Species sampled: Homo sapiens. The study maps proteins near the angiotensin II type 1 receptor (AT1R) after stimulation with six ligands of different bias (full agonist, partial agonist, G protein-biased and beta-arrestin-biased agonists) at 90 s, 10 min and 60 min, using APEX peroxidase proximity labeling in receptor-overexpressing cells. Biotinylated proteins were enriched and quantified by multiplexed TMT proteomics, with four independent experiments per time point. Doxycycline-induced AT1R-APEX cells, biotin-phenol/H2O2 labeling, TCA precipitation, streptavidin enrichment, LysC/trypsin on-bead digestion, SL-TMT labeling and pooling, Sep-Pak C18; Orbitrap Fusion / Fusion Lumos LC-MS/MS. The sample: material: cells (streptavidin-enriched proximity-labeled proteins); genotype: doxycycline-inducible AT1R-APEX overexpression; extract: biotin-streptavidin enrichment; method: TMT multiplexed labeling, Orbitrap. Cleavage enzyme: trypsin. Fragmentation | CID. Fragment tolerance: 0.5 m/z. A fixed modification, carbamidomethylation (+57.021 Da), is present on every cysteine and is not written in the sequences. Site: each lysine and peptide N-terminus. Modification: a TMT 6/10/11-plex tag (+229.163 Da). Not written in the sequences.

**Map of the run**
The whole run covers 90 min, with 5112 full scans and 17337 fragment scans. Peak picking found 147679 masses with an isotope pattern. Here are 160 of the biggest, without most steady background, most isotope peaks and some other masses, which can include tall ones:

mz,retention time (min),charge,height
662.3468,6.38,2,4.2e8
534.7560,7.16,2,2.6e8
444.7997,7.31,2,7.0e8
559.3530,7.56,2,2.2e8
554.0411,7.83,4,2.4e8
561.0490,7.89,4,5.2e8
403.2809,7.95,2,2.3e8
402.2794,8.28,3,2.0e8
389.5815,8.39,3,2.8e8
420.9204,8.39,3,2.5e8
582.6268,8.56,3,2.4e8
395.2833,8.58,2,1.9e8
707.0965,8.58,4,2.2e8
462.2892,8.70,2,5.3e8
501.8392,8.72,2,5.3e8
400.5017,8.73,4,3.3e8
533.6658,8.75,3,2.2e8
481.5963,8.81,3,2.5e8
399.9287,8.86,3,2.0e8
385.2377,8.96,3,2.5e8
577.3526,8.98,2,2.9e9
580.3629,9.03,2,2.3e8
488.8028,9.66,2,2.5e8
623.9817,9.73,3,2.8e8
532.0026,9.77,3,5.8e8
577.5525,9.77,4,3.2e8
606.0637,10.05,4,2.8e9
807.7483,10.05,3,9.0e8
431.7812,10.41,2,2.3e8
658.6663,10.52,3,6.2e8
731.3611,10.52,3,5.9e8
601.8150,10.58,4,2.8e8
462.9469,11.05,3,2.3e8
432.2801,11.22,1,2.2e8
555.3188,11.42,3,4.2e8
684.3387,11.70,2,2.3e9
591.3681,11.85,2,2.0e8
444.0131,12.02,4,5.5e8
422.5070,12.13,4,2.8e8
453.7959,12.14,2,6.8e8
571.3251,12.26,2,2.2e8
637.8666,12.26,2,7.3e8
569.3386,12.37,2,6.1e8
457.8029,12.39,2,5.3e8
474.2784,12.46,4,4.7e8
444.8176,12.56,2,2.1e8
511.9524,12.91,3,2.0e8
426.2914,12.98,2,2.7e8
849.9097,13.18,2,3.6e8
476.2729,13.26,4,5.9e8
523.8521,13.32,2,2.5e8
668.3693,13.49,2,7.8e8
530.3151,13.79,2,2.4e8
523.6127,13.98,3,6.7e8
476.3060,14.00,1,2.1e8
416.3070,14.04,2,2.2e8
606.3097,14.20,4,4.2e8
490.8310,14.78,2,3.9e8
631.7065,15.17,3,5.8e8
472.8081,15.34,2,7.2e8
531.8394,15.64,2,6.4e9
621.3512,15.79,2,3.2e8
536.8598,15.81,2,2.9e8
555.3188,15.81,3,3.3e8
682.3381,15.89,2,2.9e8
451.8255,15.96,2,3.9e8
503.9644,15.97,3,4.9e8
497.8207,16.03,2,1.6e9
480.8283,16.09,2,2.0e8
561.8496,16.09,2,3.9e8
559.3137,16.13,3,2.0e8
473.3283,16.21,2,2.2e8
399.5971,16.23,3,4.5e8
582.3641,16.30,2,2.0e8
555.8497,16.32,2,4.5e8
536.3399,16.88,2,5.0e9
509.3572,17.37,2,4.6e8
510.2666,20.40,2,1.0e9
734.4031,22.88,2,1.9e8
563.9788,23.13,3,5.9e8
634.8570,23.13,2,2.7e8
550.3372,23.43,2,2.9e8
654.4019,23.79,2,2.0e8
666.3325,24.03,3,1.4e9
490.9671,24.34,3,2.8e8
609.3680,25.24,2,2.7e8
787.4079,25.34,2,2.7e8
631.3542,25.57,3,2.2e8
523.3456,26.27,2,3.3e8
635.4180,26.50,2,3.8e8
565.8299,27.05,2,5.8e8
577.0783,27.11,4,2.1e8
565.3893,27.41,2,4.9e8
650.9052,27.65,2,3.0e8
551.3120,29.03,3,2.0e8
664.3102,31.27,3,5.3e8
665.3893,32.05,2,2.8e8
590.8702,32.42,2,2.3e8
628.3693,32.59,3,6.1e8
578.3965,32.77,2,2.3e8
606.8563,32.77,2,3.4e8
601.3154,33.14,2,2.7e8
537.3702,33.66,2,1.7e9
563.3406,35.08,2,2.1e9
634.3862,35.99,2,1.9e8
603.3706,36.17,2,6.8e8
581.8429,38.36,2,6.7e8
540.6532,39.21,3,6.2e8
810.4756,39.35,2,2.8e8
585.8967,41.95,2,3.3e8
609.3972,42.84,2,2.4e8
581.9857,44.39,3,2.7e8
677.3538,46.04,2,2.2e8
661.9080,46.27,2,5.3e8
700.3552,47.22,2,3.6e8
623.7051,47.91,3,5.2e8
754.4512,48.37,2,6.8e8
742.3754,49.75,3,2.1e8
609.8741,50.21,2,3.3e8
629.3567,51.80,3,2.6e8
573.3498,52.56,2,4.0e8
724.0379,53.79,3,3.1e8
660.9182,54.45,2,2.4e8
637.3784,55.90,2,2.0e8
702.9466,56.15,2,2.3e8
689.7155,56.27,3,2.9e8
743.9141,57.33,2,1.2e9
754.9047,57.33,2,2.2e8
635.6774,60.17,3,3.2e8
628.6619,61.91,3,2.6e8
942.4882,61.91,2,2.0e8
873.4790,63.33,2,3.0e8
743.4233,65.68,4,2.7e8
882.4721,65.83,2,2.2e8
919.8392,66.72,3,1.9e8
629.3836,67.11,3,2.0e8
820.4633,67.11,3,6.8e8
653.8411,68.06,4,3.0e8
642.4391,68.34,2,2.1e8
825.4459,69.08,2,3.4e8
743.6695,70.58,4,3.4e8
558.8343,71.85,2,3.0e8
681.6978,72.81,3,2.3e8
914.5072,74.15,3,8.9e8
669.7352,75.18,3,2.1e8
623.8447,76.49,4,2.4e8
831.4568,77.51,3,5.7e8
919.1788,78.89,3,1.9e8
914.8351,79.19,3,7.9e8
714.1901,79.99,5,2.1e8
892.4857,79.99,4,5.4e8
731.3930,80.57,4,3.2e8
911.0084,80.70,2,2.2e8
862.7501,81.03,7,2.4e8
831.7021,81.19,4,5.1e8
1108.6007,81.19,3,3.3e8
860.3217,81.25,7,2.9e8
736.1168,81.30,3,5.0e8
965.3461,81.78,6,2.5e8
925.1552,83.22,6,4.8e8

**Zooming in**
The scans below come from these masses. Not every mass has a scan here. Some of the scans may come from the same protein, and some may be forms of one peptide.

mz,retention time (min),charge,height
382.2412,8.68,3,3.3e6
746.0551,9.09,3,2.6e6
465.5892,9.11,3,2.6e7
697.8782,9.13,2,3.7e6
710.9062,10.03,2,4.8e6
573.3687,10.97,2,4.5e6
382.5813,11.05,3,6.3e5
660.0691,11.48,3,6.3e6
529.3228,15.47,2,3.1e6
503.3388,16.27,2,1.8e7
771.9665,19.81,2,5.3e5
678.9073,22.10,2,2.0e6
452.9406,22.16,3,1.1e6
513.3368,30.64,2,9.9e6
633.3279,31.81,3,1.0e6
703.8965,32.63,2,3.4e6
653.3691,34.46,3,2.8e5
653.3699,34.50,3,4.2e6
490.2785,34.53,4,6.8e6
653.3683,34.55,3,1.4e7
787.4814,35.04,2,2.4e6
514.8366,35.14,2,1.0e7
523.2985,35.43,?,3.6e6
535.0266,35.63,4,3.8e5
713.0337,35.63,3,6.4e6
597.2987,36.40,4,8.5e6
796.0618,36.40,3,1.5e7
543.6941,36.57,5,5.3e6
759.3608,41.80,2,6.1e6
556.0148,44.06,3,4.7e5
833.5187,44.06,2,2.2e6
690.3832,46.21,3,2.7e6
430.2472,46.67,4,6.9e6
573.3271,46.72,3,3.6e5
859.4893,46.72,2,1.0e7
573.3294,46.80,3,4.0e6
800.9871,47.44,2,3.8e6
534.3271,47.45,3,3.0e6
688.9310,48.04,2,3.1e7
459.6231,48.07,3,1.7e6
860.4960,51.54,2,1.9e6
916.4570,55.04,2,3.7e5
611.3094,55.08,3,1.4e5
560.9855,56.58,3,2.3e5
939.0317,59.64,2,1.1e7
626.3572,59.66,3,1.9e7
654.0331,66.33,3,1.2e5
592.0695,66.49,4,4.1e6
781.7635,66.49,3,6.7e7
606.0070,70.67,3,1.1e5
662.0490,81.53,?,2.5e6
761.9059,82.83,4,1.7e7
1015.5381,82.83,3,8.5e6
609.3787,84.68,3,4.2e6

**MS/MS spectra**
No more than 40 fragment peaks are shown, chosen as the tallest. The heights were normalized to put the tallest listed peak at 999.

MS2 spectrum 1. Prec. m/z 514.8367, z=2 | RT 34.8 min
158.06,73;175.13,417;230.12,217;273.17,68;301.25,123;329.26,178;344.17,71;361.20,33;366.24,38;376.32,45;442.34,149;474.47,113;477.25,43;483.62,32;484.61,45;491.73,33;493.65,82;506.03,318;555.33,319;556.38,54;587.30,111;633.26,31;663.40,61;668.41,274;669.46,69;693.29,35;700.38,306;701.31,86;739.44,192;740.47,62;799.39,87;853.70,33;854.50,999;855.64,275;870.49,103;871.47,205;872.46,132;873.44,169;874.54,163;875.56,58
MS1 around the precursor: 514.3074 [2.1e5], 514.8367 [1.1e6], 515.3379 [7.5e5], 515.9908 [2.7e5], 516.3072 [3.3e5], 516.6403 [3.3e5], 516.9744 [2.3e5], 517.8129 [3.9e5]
First choice: VLLLADR
P(correct): 0.99
Protein: Alpha-catulin (CTNNAL1, Q9UBT7)
Fragment annotation:
158.06 y1-17
175.13 y1
273.17 y2-17
301.25 a1
329.26 b1
344.17 y3-17
361.20 y3
442.34 b2
506.03 prec-18(2+)
555.33 b3
556.38 b3 isotope
587.30 y5
668.41 b4
669.46 b4 isotope
700.38 y6
701.31 y6 isotope
739.44 b5
740.47 b5 isotope
854.50 b6
855.64 b6 isotope

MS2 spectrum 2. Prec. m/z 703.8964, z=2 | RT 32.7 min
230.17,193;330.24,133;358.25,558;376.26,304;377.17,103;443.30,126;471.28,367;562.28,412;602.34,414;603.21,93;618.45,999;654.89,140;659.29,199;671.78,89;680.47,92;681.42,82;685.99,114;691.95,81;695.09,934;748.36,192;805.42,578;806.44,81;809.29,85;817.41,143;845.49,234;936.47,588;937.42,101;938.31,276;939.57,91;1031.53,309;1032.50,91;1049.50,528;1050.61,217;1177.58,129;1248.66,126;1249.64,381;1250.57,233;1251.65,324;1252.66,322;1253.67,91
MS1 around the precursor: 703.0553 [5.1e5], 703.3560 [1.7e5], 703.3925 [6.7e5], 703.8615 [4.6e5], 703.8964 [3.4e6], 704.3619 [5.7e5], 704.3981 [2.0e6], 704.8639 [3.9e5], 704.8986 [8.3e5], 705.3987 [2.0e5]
First choice: QIMGWGEK
P(correct): 0.99
Protein: TRAF2 and NCK-interacting protein kinase (TNIK, Q9UKE5) (or a close relative)
Fragment annotation:
330.24 a1
358.25 b1
376.26 y1
377.17 y1 isotope
443.30 a2
471.28 b2
562.28 y3
602.34 b3
603.21 b3 isotope
659.29 b4
695.09 prec-18(2+)
748.36 y4
805.42 y5
806.44 y5 isotope
817.41 a5
845.49 b5
936.47 y6
937.42 y6 isotope
1031.53 b7
1049.50 y7
1050.61 y7 isotope

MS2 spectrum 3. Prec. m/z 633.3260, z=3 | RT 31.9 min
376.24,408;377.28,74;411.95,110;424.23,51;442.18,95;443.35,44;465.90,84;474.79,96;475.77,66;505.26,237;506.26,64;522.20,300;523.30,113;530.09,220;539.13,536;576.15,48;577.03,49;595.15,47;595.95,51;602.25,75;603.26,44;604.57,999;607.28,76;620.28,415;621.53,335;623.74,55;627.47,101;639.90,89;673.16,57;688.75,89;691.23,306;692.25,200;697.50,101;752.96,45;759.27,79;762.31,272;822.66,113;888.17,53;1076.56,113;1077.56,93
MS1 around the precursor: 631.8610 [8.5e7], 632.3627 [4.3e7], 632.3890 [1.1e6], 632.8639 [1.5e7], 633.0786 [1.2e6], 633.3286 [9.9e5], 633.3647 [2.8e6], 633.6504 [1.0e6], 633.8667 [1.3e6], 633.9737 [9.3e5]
First choice: YEIPDTQMADEK
P(correct): 0.99
Protein: Acid-sensing ion channel 1 (ASIC1, P78348)
Fragment annotation:
376.24 y1
377.28 y1 isotope
411.95 y5(2+)
465.90 b6-18(2+)
474.79 b6(2+)
505.26 y2
506.26 y2 isotope
522.20 b2
523.30 b2 isotope
539.13 b7(2+)
595.15 b8-18(2+)
602.25 y3-18
604.57 b8(2+)
607.28 a3
620.28 y3
627.47 prec-18(3+)
639.90 b9(2+)
688.75 y10(2+) or b10-18(2+)
691.23 y4
697.50 b10(2+)
752.96 b11-18(2+)
762.31 b11(2+)
1076.56 b7
1077.56 b7 isotope

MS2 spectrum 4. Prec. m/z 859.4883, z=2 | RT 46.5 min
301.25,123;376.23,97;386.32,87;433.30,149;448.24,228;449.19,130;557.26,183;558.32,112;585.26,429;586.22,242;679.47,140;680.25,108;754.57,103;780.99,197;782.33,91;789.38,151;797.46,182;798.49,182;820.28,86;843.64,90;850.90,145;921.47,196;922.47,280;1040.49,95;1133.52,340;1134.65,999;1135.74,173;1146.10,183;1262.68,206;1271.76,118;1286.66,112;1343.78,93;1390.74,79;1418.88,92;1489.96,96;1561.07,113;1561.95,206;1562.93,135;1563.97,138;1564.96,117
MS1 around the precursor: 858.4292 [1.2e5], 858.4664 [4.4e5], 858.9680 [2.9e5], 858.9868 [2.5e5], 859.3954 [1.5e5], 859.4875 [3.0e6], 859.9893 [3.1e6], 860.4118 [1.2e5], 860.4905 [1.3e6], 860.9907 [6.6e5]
First choice: AFHPDLEFVGK
P(correct): 0.99
Protein: Acyl-CoA 6-desaturase (FADS2, O95864)
Fragment annotation:
301.25 b1
376.23 y1
433.30 y2
448.24 b2
557.26 a3
585.26 b3
679.47 y4
797.46 b5
921.47 y6
1133.52 y8

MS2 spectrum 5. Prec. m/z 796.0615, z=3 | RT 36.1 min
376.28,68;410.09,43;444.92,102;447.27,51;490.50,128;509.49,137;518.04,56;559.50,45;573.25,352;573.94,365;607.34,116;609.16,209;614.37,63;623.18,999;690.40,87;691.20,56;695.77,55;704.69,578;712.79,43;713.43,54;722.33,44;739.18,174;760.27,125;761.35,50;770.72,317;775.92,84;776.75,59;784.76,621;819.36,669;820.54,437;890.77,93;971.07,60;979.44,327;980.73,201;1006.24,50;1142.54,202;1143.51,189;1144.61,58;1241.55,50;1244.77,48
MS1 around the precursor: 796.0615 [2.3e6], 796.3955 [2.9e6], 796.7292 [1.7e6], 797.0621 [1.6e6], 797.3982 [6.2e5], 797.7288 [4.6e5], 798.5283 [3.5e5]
First choice: FVFHQEQVYCPDCAK
P(correct): 0.99
Protein: Isoform 1 of Four and a half LIM domains protein 1 (FHL1, Q13642-1) (or a close relative)
Fragment annotation:
376.28 y1
444.92 b5(2+)
447.27 y2
490.50 y6(2+)
509.49 b6(2+)
573.25 b7(2+)
607.34 y3
623.18 b8(2+)
704.69 b9(2+)
722.33 y4
784.76 b10(2+)
819.36 y5
820.54 y5 isotope
890.77 b12(2+)
979.44 y6
1006.24 b14(2+)
1142.54 y7
1241.55 y8
1244.77 b8

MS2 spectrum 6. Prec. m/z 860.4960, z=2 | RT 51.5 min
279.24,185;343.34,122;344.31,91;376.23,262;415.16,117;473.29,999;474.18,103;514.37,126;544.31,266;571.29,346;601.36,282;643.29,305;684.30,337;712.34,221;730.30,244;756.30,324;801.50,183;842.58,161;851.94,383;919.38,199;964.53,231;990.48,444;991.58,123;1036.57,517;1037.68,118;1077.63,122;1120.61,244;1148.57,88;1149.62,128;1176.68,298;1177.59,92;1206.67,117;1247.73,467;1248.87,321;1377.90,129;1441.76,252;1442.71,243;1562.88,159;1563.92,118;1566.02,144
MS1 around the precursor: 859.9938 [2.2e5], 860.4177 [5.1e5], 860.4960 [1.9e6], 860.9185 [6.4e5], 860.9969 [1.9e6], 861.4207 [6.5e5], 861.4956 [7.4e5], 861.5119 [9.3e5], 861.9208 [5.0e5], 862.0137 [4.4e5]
First choice: NAVEIYAWAPK
P(correct): 0.99
Protein: TRAF2 and NCK-interacting protein kinase (TNIK, Q9UKE5)
Fragment annotation:
376.23 y1
415.16 b2
473.29 y2
474.18 y2 isotope
514.37 b3
544.31 y3
643.29 b4
712.34 y4-18
730.30 y4
756.30 b5
801.50 y5
919.38 b6
964.53 y6
990.48 b7
991.58 b7 isotope
1077.63 y7
1148.57 a8
1176.68 b8
1177.59 b8 isotope
1206.67 y8
1247.73 b9
1248.87 b9 isotope

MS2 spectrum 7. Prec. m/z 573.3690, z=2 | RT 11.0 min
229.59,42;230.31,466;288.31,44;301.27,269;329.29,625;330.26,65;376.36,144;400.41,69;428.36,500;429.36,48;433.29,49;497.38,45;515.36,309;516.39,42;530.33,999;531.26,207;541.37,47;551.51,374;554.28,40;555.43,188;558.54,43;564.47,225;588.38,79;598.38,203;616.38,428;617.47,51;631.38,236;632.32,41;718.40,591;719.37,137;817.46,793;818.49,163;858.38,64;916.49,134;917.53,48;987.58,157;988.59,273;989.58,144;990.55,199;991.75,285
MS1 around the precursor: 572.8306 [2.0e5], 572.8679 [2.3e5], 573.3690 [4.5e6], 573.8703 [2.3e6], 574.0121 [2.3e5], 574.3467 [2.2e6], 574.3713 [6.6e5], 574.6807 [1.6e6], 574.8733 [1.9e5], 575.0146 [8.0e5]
First choice: VVSTPGK
P(correct): 0.99
Protein: G protein-regulated inducer of neurite outgrowth 1 (GPRIN1, Q7Z2K8)
Fragment annotation:
301.27 a1
329.29 b1
376.36 y1
428.36 b2
429.36 b2 isotope
433.29 y2
497.38 b3-18
515.36 b3
516.39 b3 isotope
530.33 y3
531.26 y3 isotope
564.47 prec-18(2+)
588.38 a4
598.38 b4-18
616.38 b4
617.47 b4 isotope
631.38 y4
632.32 y4 isotope
718.40 y5
719.37 y5 isotope
817.46 y6
818.49 y6 isotope

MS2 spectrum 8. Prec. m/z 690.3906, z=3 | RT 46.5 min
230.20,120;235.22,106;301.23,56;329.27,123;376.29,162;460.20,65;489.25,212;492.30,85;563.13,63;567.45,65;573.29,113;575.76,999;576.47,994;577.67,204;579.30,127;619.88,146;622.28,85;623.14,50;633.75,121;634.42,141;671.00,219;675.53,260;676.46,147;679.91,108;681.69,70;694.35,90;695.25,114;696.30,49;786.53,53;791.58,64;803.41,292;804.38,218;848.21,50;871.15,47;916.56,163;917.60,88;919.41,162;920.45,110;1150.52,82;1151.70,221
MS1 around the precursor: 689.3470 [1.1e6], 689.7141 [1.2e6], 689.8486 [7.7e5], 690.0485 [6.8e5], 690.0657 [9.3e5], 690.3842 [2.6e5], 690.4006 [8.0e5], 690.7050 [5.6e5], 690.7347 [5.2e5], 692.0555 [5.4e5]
First choice: VYSDPQPHIQWLK
P(correct): 0.99
Protein: Fibroblast growth factor receptor 1 (FGFR1, P11362)
Fragment annotation:
301.23 a1
329.27 b1
376.29 y1
460.20 b6(2+)
489.25 y2
492.30 b2
575.76 y7(2+)
579.30 b3
633.75 b9(2+)
675.53 y3
676.46 y3 isotope
694.35 b4
786.53 y4-17
803.41 y4
871.15 y12(2+)
916.56 y5
917.60 y5 isotope
919.41 b6
920.45 b6 isotope

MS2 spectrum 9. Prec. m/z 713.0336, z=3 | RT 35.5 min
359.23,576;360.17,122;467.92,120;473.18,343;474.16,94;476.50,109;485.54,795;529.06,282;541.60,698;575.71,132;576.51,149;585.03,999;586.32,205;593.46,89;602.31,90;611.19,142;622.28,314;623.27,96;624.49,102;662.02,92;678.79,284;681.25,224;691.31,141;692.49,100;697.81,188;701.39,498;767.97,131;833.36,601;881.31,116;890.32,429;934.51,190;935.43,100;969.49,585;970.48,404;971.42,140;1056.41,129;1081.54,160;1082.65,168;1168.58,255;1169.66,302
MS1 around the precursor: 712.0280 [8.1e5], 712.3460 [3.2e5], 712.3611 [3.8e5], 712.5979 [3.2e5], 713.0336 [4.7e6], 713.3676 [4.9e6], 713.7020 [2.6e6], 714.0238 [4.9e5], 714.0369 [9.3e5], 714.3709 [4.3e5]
First choice: SSFASPQFSPGTQLNPSR
P(correct): 0.90
Protein: USP6 N-terminal-like protein (USP6NL, Q92738)
Fragment annotation:
359.23 y3
360.17 y3 isotope
467.92 b7(2+)
473.18 y4
474.16 y4 isotope
485.54 y9(2+)
529.06 y10(2+)
585.03 b9(2+)
586.32 y5
593.46 y11-18(2+)
602.31 y11(2+)
622.28 b4
623.27 b4 isotope
624.49 b10-18(2+)
662.02 b11(2+)
691.31 b5-18
833.36 b14(2+)
890.32 b15(2+)
934.51 b7
935.43 b7 isotope
969.49 y9
970.48 y9 isotope
1056.41 y10
1081.54 b8
1168.58 b9

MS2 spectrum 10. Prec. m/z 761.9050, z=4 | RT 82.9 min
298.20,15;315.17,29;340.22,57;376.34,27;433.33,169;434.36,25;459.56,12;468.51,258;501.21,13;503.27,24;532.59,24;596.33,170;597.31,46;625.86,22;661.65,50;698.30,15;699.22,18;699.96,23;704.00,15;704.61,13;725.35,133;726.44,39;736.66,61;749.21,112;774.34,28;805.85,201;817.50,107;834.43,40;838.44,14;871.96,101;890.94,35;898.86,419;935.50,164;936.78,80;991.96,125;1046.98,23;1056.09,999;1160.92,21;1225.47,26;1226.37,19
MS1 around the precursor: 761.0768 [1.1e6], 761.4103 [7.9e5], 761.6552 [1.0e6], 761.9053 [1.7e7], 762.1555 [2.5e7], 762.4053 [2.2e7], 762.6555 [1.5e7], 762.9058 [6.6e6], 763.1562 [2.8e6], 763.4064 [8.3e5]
First choice: DPDVNMLHVFVLGEWQPIEYGK
P(correct): 0.99
Protein: Acyl-CoA 6-desaturase (FADS2, O95864)
Fragment annotation:
376.34 y1
433.33 y2
434.36 y2 isotope
468.51 y6(2+)
596.33 y3
597.31 y3 isotope
725.35 y4
726.44 y4 isotope
749.21 b11(2+)
805.85 b12(2+)
834.43 b13(2+)
838.44 y5
898.86 b14(2+)
935.50 y6
991.96 b15(2+)

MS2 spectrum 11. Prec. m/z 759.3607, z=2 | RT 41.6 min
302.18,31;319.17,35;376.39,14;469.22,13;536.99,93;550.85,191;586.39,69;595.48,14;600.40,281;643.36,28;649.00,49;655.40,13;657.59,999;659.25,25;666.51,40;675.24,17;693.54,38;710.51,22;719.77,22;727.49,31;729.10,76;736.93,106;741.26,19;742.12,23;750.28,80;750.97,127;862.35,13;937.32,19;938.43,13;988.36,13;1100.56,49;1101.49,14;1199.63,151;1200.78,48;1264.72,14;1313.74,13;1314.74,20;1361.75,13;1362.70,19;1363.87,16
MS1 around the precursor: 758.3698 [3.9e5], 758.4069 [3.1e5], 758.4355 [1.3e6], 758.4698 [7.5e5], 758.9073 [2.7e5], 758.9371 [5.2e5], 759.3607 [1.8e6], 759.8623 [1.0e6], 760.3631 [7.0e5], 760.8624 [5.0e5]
First choice: not identified

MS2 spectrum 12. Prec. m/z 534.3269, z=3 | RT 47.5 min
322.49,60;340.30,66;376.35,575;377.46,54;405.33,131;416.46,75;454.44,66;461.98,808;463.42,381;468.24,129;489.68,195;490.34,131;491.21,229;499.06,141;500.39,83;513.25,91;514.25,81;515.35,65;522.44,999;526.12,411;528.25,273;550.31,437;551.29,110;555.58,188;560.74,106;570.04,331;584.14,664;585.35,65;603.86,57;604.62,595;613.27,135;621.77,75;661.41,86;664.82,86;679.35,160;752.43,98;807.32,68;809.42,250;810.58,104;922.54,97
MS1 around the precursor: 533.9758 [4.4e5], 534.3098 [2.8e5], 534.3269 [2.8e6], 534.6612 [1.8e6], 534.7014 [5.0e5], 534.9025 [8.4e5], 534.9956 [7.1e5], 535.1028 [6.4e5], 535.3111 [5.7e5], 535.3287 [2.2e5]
First choice: LQLPAGLESSK
P(correct): 0.99
Protein: Protein FAM171A1 (FAM171A1, Q5VUB5)
Fragment annotation:
340.30 y4(2+)
376.35 y1
377.46 y1 isotope
405.33 b6(2+)
461.98 b7(2+)
463.42 y2
500.39 y8-18(2+)
526.12 b8(2+)
528.25 prec-18(3+)
550.31 y3
551.29 y3 isotope
570.04 b9(2+)
613.27 b10(2+)
661.41 y4-18
679.35 y4
752.43 b5
809.42 b6
810.58 b6 isotope
922.54 b7

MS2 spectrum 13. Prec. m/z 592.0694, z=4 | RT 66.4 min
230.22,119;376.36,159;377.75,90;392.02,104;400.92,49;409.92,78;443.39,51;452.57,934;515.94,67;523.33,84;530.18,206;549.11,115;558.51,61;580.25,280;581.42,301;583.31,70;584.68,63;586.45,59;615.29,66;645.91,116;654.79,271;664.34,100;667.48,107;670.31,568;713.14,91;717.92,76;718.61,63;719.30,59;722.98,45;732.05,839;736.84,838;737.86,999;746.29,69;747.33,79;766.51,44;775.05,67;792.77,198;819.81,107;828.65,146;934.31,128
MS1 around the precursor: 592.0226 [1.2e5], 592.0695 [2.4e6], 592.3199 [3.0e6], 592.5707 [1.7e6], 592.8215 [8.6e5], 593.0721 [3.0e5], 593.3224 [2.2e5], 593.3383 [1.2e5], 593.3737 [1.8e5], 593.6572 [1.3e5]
First choice: not identified

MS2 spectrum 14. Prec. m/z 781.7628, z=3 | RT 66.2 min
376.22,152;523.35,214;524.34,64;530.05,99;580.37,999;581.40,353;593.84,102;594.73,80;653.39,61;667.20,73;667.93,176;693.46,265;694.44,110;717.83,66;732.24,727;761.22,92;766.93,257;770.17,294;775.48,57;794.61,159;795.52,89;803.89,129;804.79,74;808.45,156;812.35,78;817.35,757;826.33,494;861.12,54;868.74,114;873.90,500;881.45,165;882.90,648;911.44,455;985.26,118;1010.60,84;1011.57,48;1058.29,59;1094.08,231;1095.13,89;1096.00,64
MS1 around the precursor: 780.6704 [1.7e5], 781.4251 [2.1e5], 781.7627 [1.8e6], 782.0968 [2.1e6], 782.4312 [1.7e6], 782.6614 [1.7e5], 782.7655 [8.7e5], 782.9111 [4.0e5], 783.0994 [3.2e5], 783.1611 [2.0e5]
First choice: IRPGEFEQFESTIGFK
P(correct): 0.99
Protein: Band 4.1-like protein 3 (EPB41L3, Q9Y2J2)
Fragment annotation:
376.22 y1
523.35 y2
524.34 y2 isotope
530.05 b7(2+)
580.37 y3
581.40 y3 isotope
593.84 b8(2+)
653.39 b4
693.46 y4
694.44 y4 isotope
732.24 b10(2+)
775.48 b11(2+)
794.61 y5
795.52 y5 isotope
826.33 b12(2+)
881.45 y6
882.90 b13(2+)
911.44 b14(2+)
1010.60 y7
1011.57 y7 isotope

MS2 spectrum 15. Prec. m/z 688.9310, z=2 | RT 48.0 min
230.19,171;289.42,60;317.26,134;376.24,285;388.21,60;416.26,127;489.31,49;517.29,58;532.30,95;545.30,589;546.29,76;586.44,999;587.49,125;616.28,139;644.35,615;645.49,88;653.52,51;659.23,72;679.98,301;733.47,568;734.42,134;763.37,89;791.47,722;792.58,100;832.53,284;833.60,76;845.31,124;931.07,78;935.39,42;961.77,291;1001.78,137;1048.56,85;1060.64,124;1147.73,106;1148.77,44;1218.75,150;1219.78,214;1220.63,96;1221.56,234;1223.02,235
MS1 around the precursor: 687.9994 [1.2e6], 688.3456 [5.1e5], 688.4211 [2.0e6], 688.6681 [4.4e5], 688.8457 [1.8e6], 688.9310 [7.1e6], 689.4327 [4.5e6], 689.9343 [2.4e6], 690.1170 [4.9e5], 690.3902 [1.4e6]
First choice: SVEVFPLK
P(correct): 0.99
Protein: Protein FAM171A1 (FAM171A1, Q5VUB5)
Fragment annotation:
317.26 b1
376.24 y1
388.21 a2
416.26 b2
489.31 y2
517.29 a3
545.30 b3
546.29 b3 isotope
586.44 y3
587.49 y3 isotope
644.35 b4
645.49 b4 isotope
679.98 prec-18(2+)
733.47 y4
734.42 y4 isotope
791.47 b5
792.58 b5 isotope
832.53 y5
833.60 y5 isotope
961.77 y6
1060.64 y7

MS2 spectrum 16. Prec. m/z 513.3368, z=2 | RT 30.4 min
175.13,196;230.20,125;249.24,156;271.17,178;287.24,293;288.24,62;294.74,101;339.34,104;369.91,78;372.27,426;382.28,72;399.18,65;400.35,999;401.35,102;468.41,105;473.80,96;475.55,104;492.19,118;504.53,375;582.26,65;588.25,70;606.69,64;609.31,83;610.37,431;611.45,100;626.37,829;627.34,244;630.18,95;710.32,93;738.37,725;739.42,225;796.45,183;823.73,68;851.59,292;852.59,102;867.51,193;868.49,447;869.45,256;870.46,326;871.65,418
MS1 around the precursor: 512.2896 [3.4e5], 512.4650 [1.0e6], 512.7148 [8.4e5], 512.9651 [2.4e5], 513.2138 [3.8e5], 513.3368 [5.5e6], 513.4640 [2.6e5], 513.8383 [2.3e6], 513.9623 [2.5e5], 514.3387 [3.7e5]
First choice: GIPLQLR
P(correct): 0.95
Protein: USP6 N-terminal-like protein (USP6NL, Q92738)
Fragment annotation:
175.13 y1
271.17 y2-17
287.24 b1
288.24 y2
372.27 a2
382.28 b2-18
399.18 y3-17
400.35 b2
401.35 b2 isotope
504.53 prec-18(2+)
610.37 b4
611.45 b4 isotope
626.37 y5
627.34 y5 isotope
738.37 b5
851.59 b6
852.59 b6 isotope

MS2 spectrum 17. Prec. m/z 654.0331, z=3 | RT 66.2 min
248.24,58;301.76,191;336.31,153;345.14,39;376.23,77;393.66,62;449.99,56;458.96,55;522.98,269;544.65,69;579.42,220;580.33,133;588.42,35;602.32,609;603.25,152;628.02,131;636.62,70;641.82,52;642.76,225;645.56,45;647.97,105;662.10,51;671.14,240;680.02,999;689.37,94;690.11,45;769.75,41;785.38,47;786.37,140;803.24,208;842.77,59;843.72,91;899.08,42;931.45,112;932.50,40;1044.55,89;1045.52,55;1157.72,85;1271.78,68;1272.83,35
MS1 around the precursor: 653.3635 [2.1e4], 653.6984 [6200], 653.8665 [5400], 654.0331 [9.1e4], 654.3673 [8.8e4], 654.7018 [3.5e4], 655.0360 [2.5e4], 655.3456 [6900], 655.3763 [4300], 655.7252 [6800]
First choice: VFYYEILNSPEK
P(correct): 0.99
Protein: 14-3-3 protein zeta/delta (YWHAZ, P63104) (or a close relative)
Fragment annotation:
301.76 y3(2+)
345.14 y4(2+)
376.23 y1
458.96 y6(2+)
522.98 b6(2+)
579.42 b7(2+)
602.32 y3
603.25 y3 isotope
636.62 b8(2+)
647.97 prec-18(3+)
680.02 b9(2+)
689.37 y4
786.37 y5-17
803.24 y5
931.45 b5
932.50 b5 isotope
1044.55 b6
1045.52 b6 isotope
1157.72 b7
1271.78 b8
1272.83 b8 isotope

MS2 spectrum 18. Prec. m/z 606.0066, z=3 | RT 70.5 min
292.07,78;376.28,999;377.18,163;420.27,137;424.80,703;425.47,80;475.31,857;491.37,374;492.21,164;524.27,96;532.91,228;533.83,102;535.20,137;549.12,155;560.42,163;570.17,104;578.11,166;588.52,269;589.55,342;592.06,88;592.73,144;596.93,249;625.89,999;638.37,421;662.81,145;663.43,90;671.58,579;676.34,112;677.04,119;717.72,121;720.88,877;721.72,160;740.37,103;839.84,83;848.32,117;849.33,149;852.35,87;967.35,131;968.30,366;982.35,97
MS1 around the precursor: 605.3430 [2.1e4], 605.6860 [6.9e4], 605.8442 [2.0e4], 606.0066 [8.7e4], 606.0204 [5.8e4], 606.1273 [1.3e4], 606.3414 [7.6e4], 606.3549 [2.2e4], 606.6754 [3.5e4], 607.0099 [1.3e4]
First choice: FQSFIESCLVK
P(correct): 0.99
Protein: TRAF2 and NCK-interacting protein kinase (TNIK, Q9UKE5)
Fragment annotation:
376.28 y1
475.31 y2
491.37 b6(2+)
535.20 b7(2+)
588.52 y3
671.58 b9(2+)
720.88 b10(2+) or y10(2+)
852.35 b5

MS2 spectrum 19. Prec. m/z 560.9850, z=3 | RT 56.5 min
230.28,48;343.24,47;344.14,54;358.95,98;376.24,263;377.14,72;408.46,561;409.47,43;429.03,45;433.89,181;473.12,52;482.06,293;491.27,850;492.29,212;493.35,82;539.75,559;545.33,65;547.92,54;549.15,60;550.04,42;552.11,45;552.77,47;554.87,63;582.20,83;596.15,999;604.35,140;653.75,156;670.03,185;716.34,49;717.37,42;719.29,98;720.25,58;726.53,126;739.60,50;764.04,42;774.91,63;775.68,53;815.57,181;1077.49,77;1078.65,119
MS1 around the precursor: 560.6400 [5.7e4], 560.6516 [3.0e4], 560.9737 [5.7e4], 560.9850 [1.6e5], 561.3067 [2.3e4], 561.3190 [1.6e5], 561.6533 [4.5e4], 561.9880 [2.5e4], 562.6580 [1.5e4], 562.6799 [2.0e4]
First choice: NPQFVFDIDK
P(correct): 0.99
Protein: Plexin-D1 (PLXND1, Q9Y4D7)
Fragment annotation:
344.14 b1
358.95 b4(2+)
376.24 y1
377.14 y1 isotope
408.46 b5(2+)
433.89 y5(2+)
482.06 b6(2+)
491.27 y2
492.29 y2 isotope
539.75 b7(2+)
547.92 y7-18(2+)
596.15 b8(2+)
604.35 y3
653.75 b9(2+)
716.34 b4
719.29 y4
720.25 y4 isotope
815.57 b5
1077.49 b7

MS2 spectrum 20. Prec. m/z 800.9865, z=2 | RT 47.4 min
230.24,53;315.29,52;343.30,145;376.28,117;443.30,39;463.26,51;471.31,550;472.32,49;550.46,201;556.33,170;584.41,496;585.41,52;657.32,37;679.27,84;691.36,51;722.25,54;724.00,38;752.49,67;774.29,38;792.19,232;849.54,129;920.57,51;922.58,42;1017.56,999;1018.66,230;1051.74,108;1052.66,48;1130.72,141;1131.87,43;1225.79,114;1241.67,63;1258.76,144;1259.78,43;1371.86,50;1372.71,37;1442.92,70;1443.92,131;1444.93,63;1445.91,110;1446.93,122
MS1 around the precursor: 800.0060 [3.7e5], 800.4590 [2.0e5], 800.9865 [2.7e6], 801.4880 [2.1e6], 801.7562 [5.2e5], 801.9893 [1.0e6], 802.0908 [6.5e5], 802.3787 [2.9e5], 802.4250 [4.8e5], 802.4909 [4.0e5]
The same neutral mass as scan 12, in a different charge state and at about the same time. Recurring here: scan 12's b5, b7, y1, y2, y3 and y4.
First choice: LQLPAGLESSK
P(correct): 0.99
Protein: Protein FAM171A1 (FAM171A1, Q5VUB5)
Fragment annotation:
315.29 a1
343.30 b1
376.28 y1
443.30 a2
463.26 y2
471.31 b2
472.32 b2 isotope
550.46 y3
556.33 a3
584.41 b3
585.41 b3 isotope
679.27 y4
752.49 b5
792.19 prec-18(2+)
849.54 y6
920.57 y7
922.58 b7
1017.56 y8
1018.66 y8 isotope
1051.74 b8
1052.66 b8 isotope
1130.72 y9
1131.87 y9 isotope
1225.79 b10
1241.67 y10-17
1258.76 y10
1259.78 y10 isotope

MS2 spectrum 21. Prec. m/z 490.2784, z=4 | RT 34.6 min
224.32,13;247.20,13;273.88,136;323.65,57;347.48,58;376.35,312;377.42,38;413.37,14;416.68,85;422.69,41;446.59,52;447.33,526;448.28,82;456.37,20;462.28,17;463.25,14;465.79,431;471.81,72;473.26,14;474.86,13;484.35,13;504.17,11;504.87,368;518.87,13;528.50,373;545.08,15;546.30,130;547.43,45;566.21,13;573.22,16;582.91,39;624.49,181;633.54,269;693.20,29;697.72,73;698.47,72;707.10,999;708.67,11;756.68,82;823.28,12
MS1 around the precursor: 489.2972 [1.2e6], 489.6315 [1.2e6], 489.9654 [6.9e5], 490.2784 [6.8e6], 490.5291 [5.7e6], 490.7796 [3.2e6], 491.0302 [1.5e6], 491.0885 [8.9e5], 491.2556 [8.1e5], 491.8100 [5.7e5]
First choice: CLHPLANETFVAK
P(correct): 0.98
Protein: Isoform 1 of Four and a half LIM domains protein 1 (FHL1, Q13642-1) (or a close relative)
Fragment annotation:
273.88 y3(2+)
347.48 y4(2+)
376.35 y1
377.42 y1 isotope
416.68 b5-18(2+)
447.33 y2
448.28 y2 isotope
546.30 y3
547.43 y3 isotope
582.91 b8(2+)
624.49 b9-18(2+)
633.54 b9(2+)
707.10 b10(2+)
756.68 b11(2+)

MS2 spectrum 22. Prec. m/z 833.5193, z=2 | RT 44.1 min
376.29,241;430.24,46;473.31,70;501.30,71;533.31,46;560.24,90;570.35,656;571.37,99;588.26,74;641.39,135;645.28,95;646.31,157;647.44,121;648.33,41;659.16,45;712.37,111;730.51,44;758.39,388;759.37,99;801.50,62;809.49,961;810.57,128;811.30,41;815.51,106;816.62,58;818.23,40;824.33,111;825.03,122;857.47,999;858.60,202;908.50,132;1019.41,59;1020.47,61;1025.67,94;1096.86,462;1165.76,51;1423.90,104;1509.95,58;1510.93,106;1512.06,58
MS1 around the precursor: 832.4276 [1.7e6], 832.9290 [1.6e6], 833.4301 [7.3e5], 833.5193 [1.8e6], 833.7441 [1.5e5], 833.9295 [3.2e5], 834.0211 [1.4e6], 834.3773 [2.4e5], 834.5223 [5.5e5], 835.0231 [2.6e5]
First choice: SLASGLVPAAPPK
P(correct): 0.99
Protein: Microtubule-associated protein 4 (MAP4, P27816)
Fragment annotation:
376.29 y1
430.24 b2
501.30 b3
560.24 a4
570.35 y3
571.37 y3 isotope
588.26 b4
641.39 y4
645.28 b5
712.37 y5
730.51 a6
758.39 b6
759.37 b6 isotope
809.49 y6
810.57 y6 isotope
824.33 prec-18(2+)
857.47 b7
858.60 b7 isotope
908.50 y7
1025.67 b9

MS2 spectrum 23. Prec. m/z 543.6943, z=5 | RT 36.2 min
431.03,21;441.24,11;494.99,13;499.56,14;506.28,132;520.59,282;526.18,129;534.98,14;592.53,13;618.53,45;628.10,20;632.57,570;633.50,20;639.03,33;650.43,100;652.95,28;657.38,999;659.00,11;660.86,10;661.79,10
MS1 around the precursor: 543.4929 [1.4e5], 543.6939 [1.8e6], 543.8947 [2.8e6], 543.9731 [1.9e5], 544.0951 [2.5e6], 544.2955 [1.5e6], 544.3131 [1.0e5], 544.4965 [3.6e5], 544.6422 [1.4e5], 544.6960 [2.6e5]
First choice: not identified

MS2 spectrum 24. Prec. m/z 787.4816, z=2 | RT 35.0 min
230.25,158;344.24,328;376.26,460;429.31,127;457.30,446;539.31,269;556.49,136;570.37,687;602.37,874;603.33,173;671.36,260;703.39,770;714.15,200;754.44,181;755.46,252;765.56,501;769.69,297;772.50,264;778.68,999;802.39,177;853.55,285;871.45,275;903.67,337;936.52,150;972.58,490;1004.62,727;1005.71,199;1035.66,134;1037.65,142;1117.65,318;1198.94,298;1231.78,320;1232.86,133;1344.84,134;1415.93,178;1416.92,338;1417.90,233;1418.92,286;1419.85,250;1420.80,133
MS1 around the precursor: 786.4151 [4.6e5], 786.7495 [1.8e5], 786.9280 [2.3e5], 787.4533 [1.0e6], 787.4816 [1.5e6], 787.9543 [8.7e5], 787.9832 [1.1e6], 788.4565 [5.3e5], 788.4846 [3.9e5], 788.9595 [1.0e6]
First choice: NLITTVTPEK
P(correct): 0.99
Protein: Band 4.1-like protein 3 (EPB41L3, Q9Y2J2)
Fragment annotation:
344.24 b1
376.26 y1
429.31 a2
457.30 b2
570.37 b3
602.37 y3
603.33 y3 isotope
671.36 b4
703.39 y4
754.44 b5-18
755.46 b5-17
772.50 b5
778.68 prec-18(2+)
802.39 y5
853.55 b6-18
871.45 b6
903.67 y6
972.58 b7
1004.62 y7
1005.71 y7 isotope
1117.65 y8

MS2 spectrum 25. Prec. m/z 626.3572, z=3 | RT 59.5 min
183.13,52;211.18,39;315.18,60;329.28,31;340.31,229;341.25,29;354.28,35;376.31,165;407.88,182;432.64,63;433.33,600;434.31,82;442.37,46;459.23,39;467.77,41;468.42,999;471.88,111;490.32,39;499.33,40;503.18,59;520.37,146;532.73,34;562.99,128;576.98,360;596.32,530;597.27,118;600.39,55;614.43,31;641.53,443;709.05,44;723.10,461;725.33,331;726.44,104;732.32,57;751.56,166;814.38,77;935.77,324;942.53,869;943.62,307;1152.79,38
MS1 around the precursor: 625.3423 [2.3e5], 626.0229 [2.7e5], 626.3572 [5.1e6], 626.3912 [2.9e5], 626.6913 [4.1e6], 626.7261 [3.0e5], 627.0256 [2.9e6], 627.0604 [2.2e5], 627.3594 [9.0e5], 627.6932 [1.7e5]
Against scan 10, this peptide measures about 1167.54 Da lighter. Shared peaks include that scan's y1, y2, y3, y4 and y6(2+). Shifted by that mass, divided by the ion's charge: that scan's b15(2+) to 407.88 (b5(2+) here).
First choice: VLGEWQPIEYGK
P(correct): 0.99
Protein: Acyl-CoA 6-desaturase (FADS2, O95864)
Fragment annotation:
329.28 b1
376.31 y1
407.88 b5(2+)
433.33 y2
434.31 y2 isotope
442.37 b2
459.23 y6-18(2+)
468.42 y6(2+)
471.88 b6(2+)
499.33 b3
520.37 b7(2+)
576.98 b8(2+)
596.32 y3
597.27 y3 isotope
600.39 a4
641.53 b9(2+)
723.10 b10(2+)
725.33 y4
726.44 y4 isotope
751.56 b11(2+)
814.38 b5
942.53 b6
943.62 b6 isotope
1152.79 b8

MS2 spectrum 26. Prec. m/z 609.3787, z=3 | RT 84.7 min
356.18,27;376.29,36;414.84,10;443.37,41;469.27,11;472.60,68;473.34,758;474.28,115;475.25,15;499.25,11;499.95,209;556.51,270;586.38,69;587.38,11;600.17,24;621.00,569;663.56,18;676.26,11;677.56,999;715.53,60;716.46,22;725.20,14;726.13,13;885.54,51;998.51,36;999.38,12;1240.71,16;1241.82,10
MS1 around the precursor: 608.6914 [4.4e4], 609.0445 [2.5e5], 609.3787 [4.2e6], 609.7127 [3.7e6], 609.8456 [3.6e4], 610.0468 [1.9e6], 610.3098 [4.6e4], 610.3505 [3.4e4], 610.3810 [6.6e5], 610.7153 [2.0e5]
First choice: GEVWALLLEIPK
P(correct): 0.99
Protein: USP6 N-terminal-like protein (USP6NL, Q92738)
Fragment annotation:
376.29 y1
443.37 b6(2+)
473.34 y2
474.28 y2 isotope
499.95 b7(2+)
556.51 b8(2+)
586.38 y3
587.38 y3 isotope
621.00 b9(2+)
677.56 b10(2+)
715.53 y4
716.46 y4 isotope
885.54 b6
998.51 b7
999.38 b7 isotope
1240.71 b9
1241.82 b9 isotope

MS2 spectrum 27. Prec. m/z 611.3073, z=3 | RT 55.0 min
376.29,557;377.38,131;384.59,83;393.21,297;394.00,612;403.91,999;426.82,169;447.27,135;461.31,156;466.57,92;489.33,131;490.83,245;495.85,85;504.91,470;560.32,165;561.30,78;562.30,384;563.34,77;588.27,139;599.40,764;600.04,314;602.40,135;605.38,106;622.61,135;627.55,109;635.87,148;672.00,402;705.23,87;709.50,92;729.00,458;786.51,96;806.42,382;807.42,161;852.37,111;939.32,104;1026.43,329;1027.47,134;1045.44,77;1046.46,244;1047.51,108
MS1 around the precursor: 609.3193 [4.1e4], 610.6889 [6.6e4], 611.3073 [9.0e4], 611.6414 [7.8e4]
First choice: EDCAFSSPFWK
P(correct): 0.99
Protein: Stonin-1 (STON1, Q9Y6Q2)
Fragment annotation:
376.29 y1
377.38 y1 isotope
403.91 y4(2+)
426.82 b5(2+)
447.27 y5(2+)
461.31 b6-18(2+)
490.83 y6(2+)
504.91 b7-18(2+)
562.30 y2
563.34 y2 isotope
600.04 y8(2+)
605.38 prec-18(3+)
635.87 b9(2+)
705.23 b4
709.50 y3
729.00 b10(2+)
806.42 y4
807.42 y4 isotope
852.37 b5
939.32 b6
1026.43 b7
1027.47 b7 isotope

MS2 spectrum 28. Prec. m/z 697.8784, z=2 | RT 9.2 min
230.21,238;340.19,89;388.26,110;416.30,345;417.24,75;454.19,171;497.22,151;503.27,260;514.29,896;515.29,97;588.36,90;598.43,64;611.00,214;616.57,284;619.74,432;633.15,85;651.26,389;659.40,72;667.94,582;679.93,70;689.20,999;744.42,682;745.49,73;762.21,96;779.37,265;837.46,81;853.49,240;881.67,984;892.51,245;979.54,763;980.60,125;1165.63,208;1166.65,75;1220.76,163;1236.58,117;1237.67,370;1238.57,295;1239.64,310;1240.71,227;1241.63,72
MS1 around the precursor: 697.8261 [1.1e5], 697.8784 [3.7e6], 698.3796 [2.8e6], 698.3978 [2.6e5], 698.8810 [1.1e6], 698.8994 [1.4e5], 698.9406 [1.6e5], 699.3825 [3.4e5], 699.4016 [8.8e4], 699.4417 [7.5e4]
First choice: WSIQHPGGQR
P(correct): 0.99
Protein: Acyl-CoA 6-desaturase (FADS2, O95864)
Fragment annotation:
388.26 a1
416.30 b1
417.24 y4
497.22 y5-17
503.27 b2
514.29 y5
515.29 y5 isotope
588.36 a3
598.43 b3-18
611.00 b9(2+)
616.57 b3
651.26 y6
689.20 prec-18(2+)
744.42 b4
745.49 b4 isotope
779.37 y7
853.49 a5
881.67 b5
892.51 y8
979.54 y9
980.60 y9 isotope
1220.76 b9

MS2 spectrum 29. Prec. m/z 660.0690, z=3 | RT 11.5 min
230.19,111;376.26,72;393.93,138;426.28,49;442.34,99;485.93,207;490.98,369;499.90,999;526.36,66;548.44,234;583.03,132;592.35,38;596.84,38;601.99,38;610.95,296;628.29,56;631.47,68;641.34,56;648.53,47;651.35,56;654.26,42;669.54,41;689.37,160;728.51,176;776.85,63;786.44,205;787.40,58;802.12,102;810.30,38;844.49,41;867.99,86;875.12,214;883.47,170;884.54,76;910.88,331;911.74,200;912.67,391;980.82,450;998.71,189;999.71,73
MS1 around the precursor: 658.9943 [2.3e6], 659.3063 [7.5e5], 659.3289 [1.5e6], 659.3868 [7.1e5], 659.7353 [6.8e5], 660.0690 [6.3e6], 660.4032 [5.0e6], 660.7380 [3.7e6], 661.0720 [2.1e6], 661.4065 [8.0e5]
First choice: PVSQKPPPPSEK
P(correct): 0.99
Protein: BAG family molecular chaperone regulator 3 (BAG3, O95817)
Fragment annotation:
376.26 y1
393.93 y5(2+)
426.28 b2
442.34 y6(2+)
490.98 y7(2+)
499.90 b5(2+)
548.44 b6(2+)
592.35 y3
596.84 b7(2+)
641.34 b4
654.26 prec-18(3+)
669.54 y8(2+)
689.37 y4
728.51 b10-18(2+)
776.85 y10(2+)
786.44 y5
787.40 y5 isotope
802.12 b11(2+)
883.47 y6
884.54 y6 isotope
998.71 b5
999.71 b5 isotope

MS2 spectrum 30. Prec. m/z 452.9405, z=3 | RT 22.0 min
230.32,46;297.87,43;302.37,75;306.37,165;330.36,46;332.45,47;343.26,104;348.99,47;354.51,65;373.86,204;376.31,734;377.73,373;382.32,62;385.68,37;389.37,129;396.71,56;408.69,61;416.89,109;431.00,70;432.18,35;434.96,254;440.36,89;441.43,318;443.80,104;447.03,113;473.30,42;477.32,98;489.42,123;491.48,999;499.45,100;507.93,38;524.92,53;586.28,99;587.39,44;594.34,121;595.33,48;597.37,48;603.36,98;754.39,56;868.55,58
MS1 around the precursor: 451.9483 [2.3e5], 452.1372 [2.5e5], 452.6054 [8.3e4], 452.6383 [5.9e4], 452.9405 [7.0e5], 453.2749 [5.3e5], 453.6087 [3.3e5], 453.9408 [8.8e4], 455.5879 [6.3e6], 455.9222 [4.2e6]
First choice: IPPGCNLK
P(correct): 0.99
Protein: Mothers against decapentaplegic homolog 2 (SMAD2, Q15796) (or a close relative)
Fragment annotation:
297.87 b4(2+)
302.37 y3(2+)
343.26 b1
376.31 y1
377.73 b5(2+)
382.32 y4(2+)
434.96 b6(2+)
440.36 b2
447.03 prec-18(3+)
489.42 y2
491.48 b7(2+)
507.93 y7(2+)
594.34 b4
595.33 b4 isotope
603.36 y3
754.39 b5
868.55 b6

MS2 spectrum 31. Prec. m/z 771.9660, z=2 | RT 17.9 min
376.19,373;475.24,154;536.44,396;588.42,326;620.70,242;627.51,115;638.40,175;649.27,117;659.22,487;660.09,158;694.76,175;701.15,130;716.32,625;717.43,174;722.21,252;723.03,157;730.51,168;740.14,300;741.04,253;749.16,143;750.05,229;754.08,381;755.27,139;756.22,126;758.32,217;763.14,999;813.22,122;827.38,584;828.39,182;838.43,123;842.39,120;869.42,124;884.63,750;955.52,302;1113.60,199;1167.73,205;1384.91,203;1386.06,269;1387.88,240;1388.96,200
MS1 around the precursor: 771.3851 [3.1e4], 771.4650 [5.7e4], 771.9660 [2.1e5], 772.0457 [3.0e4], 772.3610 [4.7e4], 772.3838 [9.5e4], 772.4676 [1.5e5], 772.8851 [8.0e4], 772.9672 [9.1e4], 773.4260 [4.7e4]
First choice: SLGTAGPPSAVK
P(correct): 0.99
Protein: G protein-regulated inducer of neurite outgrowth 1 (GPRIN1, Q7Z2K8)
Fragment annotation:
376.19 y1
475.24 y2
588.42 b4
659.22 b5
660.09 b5 isotope
716.32 b6
717.43 b6 isotope
730.51 y5
763.14 prec-18(2+)
813.22 b7
827.38 y6
828.39 y6 isotope
884.63 y7
955.52 y8
1113.60 y10
1167.73 b11

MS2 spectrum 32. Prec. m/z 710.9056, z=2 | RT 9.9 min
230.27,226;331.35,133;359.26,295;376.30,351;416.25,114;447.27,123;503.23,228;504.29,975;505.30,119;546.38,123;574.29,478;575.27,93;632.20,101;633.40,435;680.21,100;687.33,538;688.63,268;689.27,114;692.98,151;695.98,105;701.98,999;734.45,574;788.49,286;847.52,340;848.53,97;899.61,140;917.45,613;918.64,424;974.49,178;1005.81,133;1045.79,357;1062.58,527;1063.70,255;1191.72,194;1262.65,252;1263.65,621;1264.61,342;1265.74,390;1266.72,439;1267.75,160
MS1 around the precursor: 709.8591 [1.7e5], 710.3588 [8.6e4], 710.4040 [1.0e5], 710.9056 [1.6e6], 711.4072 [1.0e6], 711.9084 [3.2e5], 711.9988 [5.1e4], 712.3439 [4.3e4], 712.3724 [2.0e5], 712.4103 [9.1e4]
First choice: EGSALTEGAK
P(correct): 0.99
Protein: Band 4.1-like protein 3 (EPB41L3, Q9Y2J2)
Fragment annotation:
331.35 a1
359.26 b1
376.30 y1
416.25 b2
447.27 y2
503.23 b3
504.29 y3
505.30 y3 isotope
546.38 a4
574.29 b4
575.27 b4 isotope
633.40 y4
687.33 b5
701.98 prec-18(2+)
734.45 y5
788.49 b6
847.52 y6
848.53 y6 isotope
917.45 b7
974.49 b8
1062.58 y9
1063.70 y9 isotope

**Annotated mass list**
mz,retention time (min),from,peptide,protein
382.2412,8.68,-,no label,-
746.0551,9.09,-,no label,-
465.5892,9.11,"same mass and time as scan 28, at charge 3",WSIQHPGGQR,FADS2
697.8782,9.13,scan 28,WSIQHPGGQR,FADS2
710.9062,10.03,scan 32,EGSALTEGAK,EPB41L3
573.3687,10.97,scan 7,VVSTPGK,GPRIN1
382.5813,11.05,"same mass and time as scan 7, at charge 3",VVSTPGK,GPRIN1
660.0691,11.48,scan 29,PVSQKPPPPSEK,BAG3
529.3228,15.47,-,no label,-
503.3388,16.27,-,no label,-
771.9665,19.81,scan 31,SLGTAGPPSAVK,GPRIN1
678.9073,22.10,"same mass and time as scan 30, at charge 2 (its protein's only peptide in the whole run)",IPPGCNLK,SMAD2 (or a close relative) (rests on one peptide)
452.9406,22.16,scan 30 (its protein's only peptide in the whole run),IPPGCNLK,SMAD2 (or a close relative) (rests on one peptide)
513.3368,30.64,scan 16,GIPLQLR,USP6NL
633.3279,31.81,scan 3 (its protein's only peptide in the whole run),YEIPDTQMADEK,ASIC1 (rests on one peptide)
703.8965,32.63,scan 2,QIMGWGEK,TNIK (or a close relative)
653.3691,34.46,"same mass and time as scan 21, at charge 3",CLHPLANETFVAK,FHL1 (or a close relative)
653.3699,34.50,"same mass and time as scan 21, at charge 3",CLHPLANETFVAK,FHL1 (or a close relative)
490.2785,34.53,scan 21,CLHPLANETFVAK,FHL1 (or a close relative)
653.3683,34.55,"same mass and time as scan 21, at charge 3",CLHPLANETFVAK,FHL1 (or a close relative)
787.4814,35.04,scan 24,NLITTVTPEK,EPB41L3
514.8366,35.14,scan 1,VLLLADR,CTNNAL1
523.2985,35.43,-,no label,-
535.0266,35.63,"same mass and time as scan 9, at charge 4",SSFASPQFSPGTQLNPSR,USP6NL
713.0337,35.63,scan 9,SSFASPQFSPGTQLNPSR,USP6NL
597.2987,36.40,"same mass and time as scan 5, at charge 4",FVFHQEQVYCPDCAK,FHL1 (or a close relative)
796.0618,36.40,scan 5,FVFHQEQVYCPDCAK,FHL1 (or a close relative)
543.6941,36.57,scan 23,no label,-
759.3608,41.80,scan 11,no label,-
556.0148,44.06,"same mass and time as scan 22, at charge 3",SLASGLVPAAPPK,MAP4
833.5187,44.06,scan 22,SLASGLVPAAPPK,MAP4
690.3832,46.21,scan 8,VYSDPQPHIQWLK,FGFR1
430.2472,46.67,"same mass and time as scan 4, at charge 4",AFHPDLEFVGK,FADS2
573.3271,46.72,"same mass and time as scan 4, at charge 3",AFHPDLEFVGK,FADS2
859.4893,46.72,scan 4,AFHPDLEFVGK,FADS2
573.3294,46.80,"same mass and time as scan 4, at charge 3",AFHPDLEFVGK,FADS2
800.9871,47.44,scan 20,LQLPAGLESSK,FAM171A1
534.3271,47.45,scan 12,LQLPAGLESSK,FAM171A1
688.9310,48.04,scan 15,SVEVFPLK,FAM171A1
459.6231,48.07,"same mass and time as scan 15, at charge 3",SVEVFPLK,FAM171A1
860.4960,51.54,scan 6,NAVEIYAWAPK,TNIK
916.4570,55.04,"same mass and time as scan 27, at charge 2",EDCAFSSPFWK,STON1
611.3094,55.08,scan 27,EDCAFSSPFWK,STON1
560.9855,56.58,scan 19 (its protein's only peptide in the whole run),NPQFVFDIDK,PLXND1 (rests on one peptide)
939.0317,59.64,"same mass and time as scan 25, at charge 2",VLGEWQPIEYGK,FADS2
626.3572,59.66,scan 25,VLGEWQPIEYGK,FADS2
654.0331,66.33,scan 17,VFYYEILNSPEK,YWHAZ (or a close relative)
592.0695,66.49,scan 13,no label,-
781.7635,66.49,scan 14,IRPGEFEQFESTIGFK,EPB41L3
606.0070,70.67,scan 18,FQSFIESCLVK,TNIK
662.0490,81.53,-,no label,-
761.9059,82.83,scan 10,DPDVNMLHVFVLGEWQPIEYGK,FADS2
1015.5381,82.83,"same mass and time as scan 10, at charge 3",DPDVNMLHVFVLGEWQPIEYGK,FADS2
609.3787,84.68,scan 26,GEVWALLLEIPK,USP6NL

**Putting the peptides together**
- Scans 2, 6 and 18: 3 peptides of TRAF2 and NCK-interacting protein kinase (TNIK, Q9UKE5). These scans cover residues 262-272, 1164-1174 and 1293-1300 of its 1360 residues. 1 of the peptides could also come from a close relative.
- Scans 4, 10, 25 and 28: 4 peptides of Acyl-CoA 6-desaturase (FADS2, O95864). These scans cover residues 49-58, 74-84 and 230-251 of its 444 residues.
- Scans 5 and 21: 2 peptides of Isoform 1 of Four and a half LIM domains protein 1 (FHL1, Q13642-1). These scans cover residues 71-83 and 264-278 of its 280 residues. Each could also come from a close relative.
- Scans 7 and 31: 2 peptides of G protein-regulated inducer of neurite outgrowth 1 (GPRIN1, Q7Z2K8). These scans cover residues 499-510 and 575-581 of its 1008 residues.
- Scans 9, 16 and 26: 3 peptides of USP6 N-terminal-like protein (USP6NL, Q92738). These scans cover residues 100-118 and 651-668 of its 828 residues.
- Scans 12, 15 and 20: 2 peptides of Protein FAM171A1 (FAM171A1, Q5VUB5). These scans cover residues 342-352 and 460-467 of its 890 residues.
- Scans 14, 24 and 32: 3 peptides of Band 4.1-like protein 3 (EPB41L3, Q9Y2J2). These scans cover residues 351-366, 463-472 and 893-902 of its 1087 residues.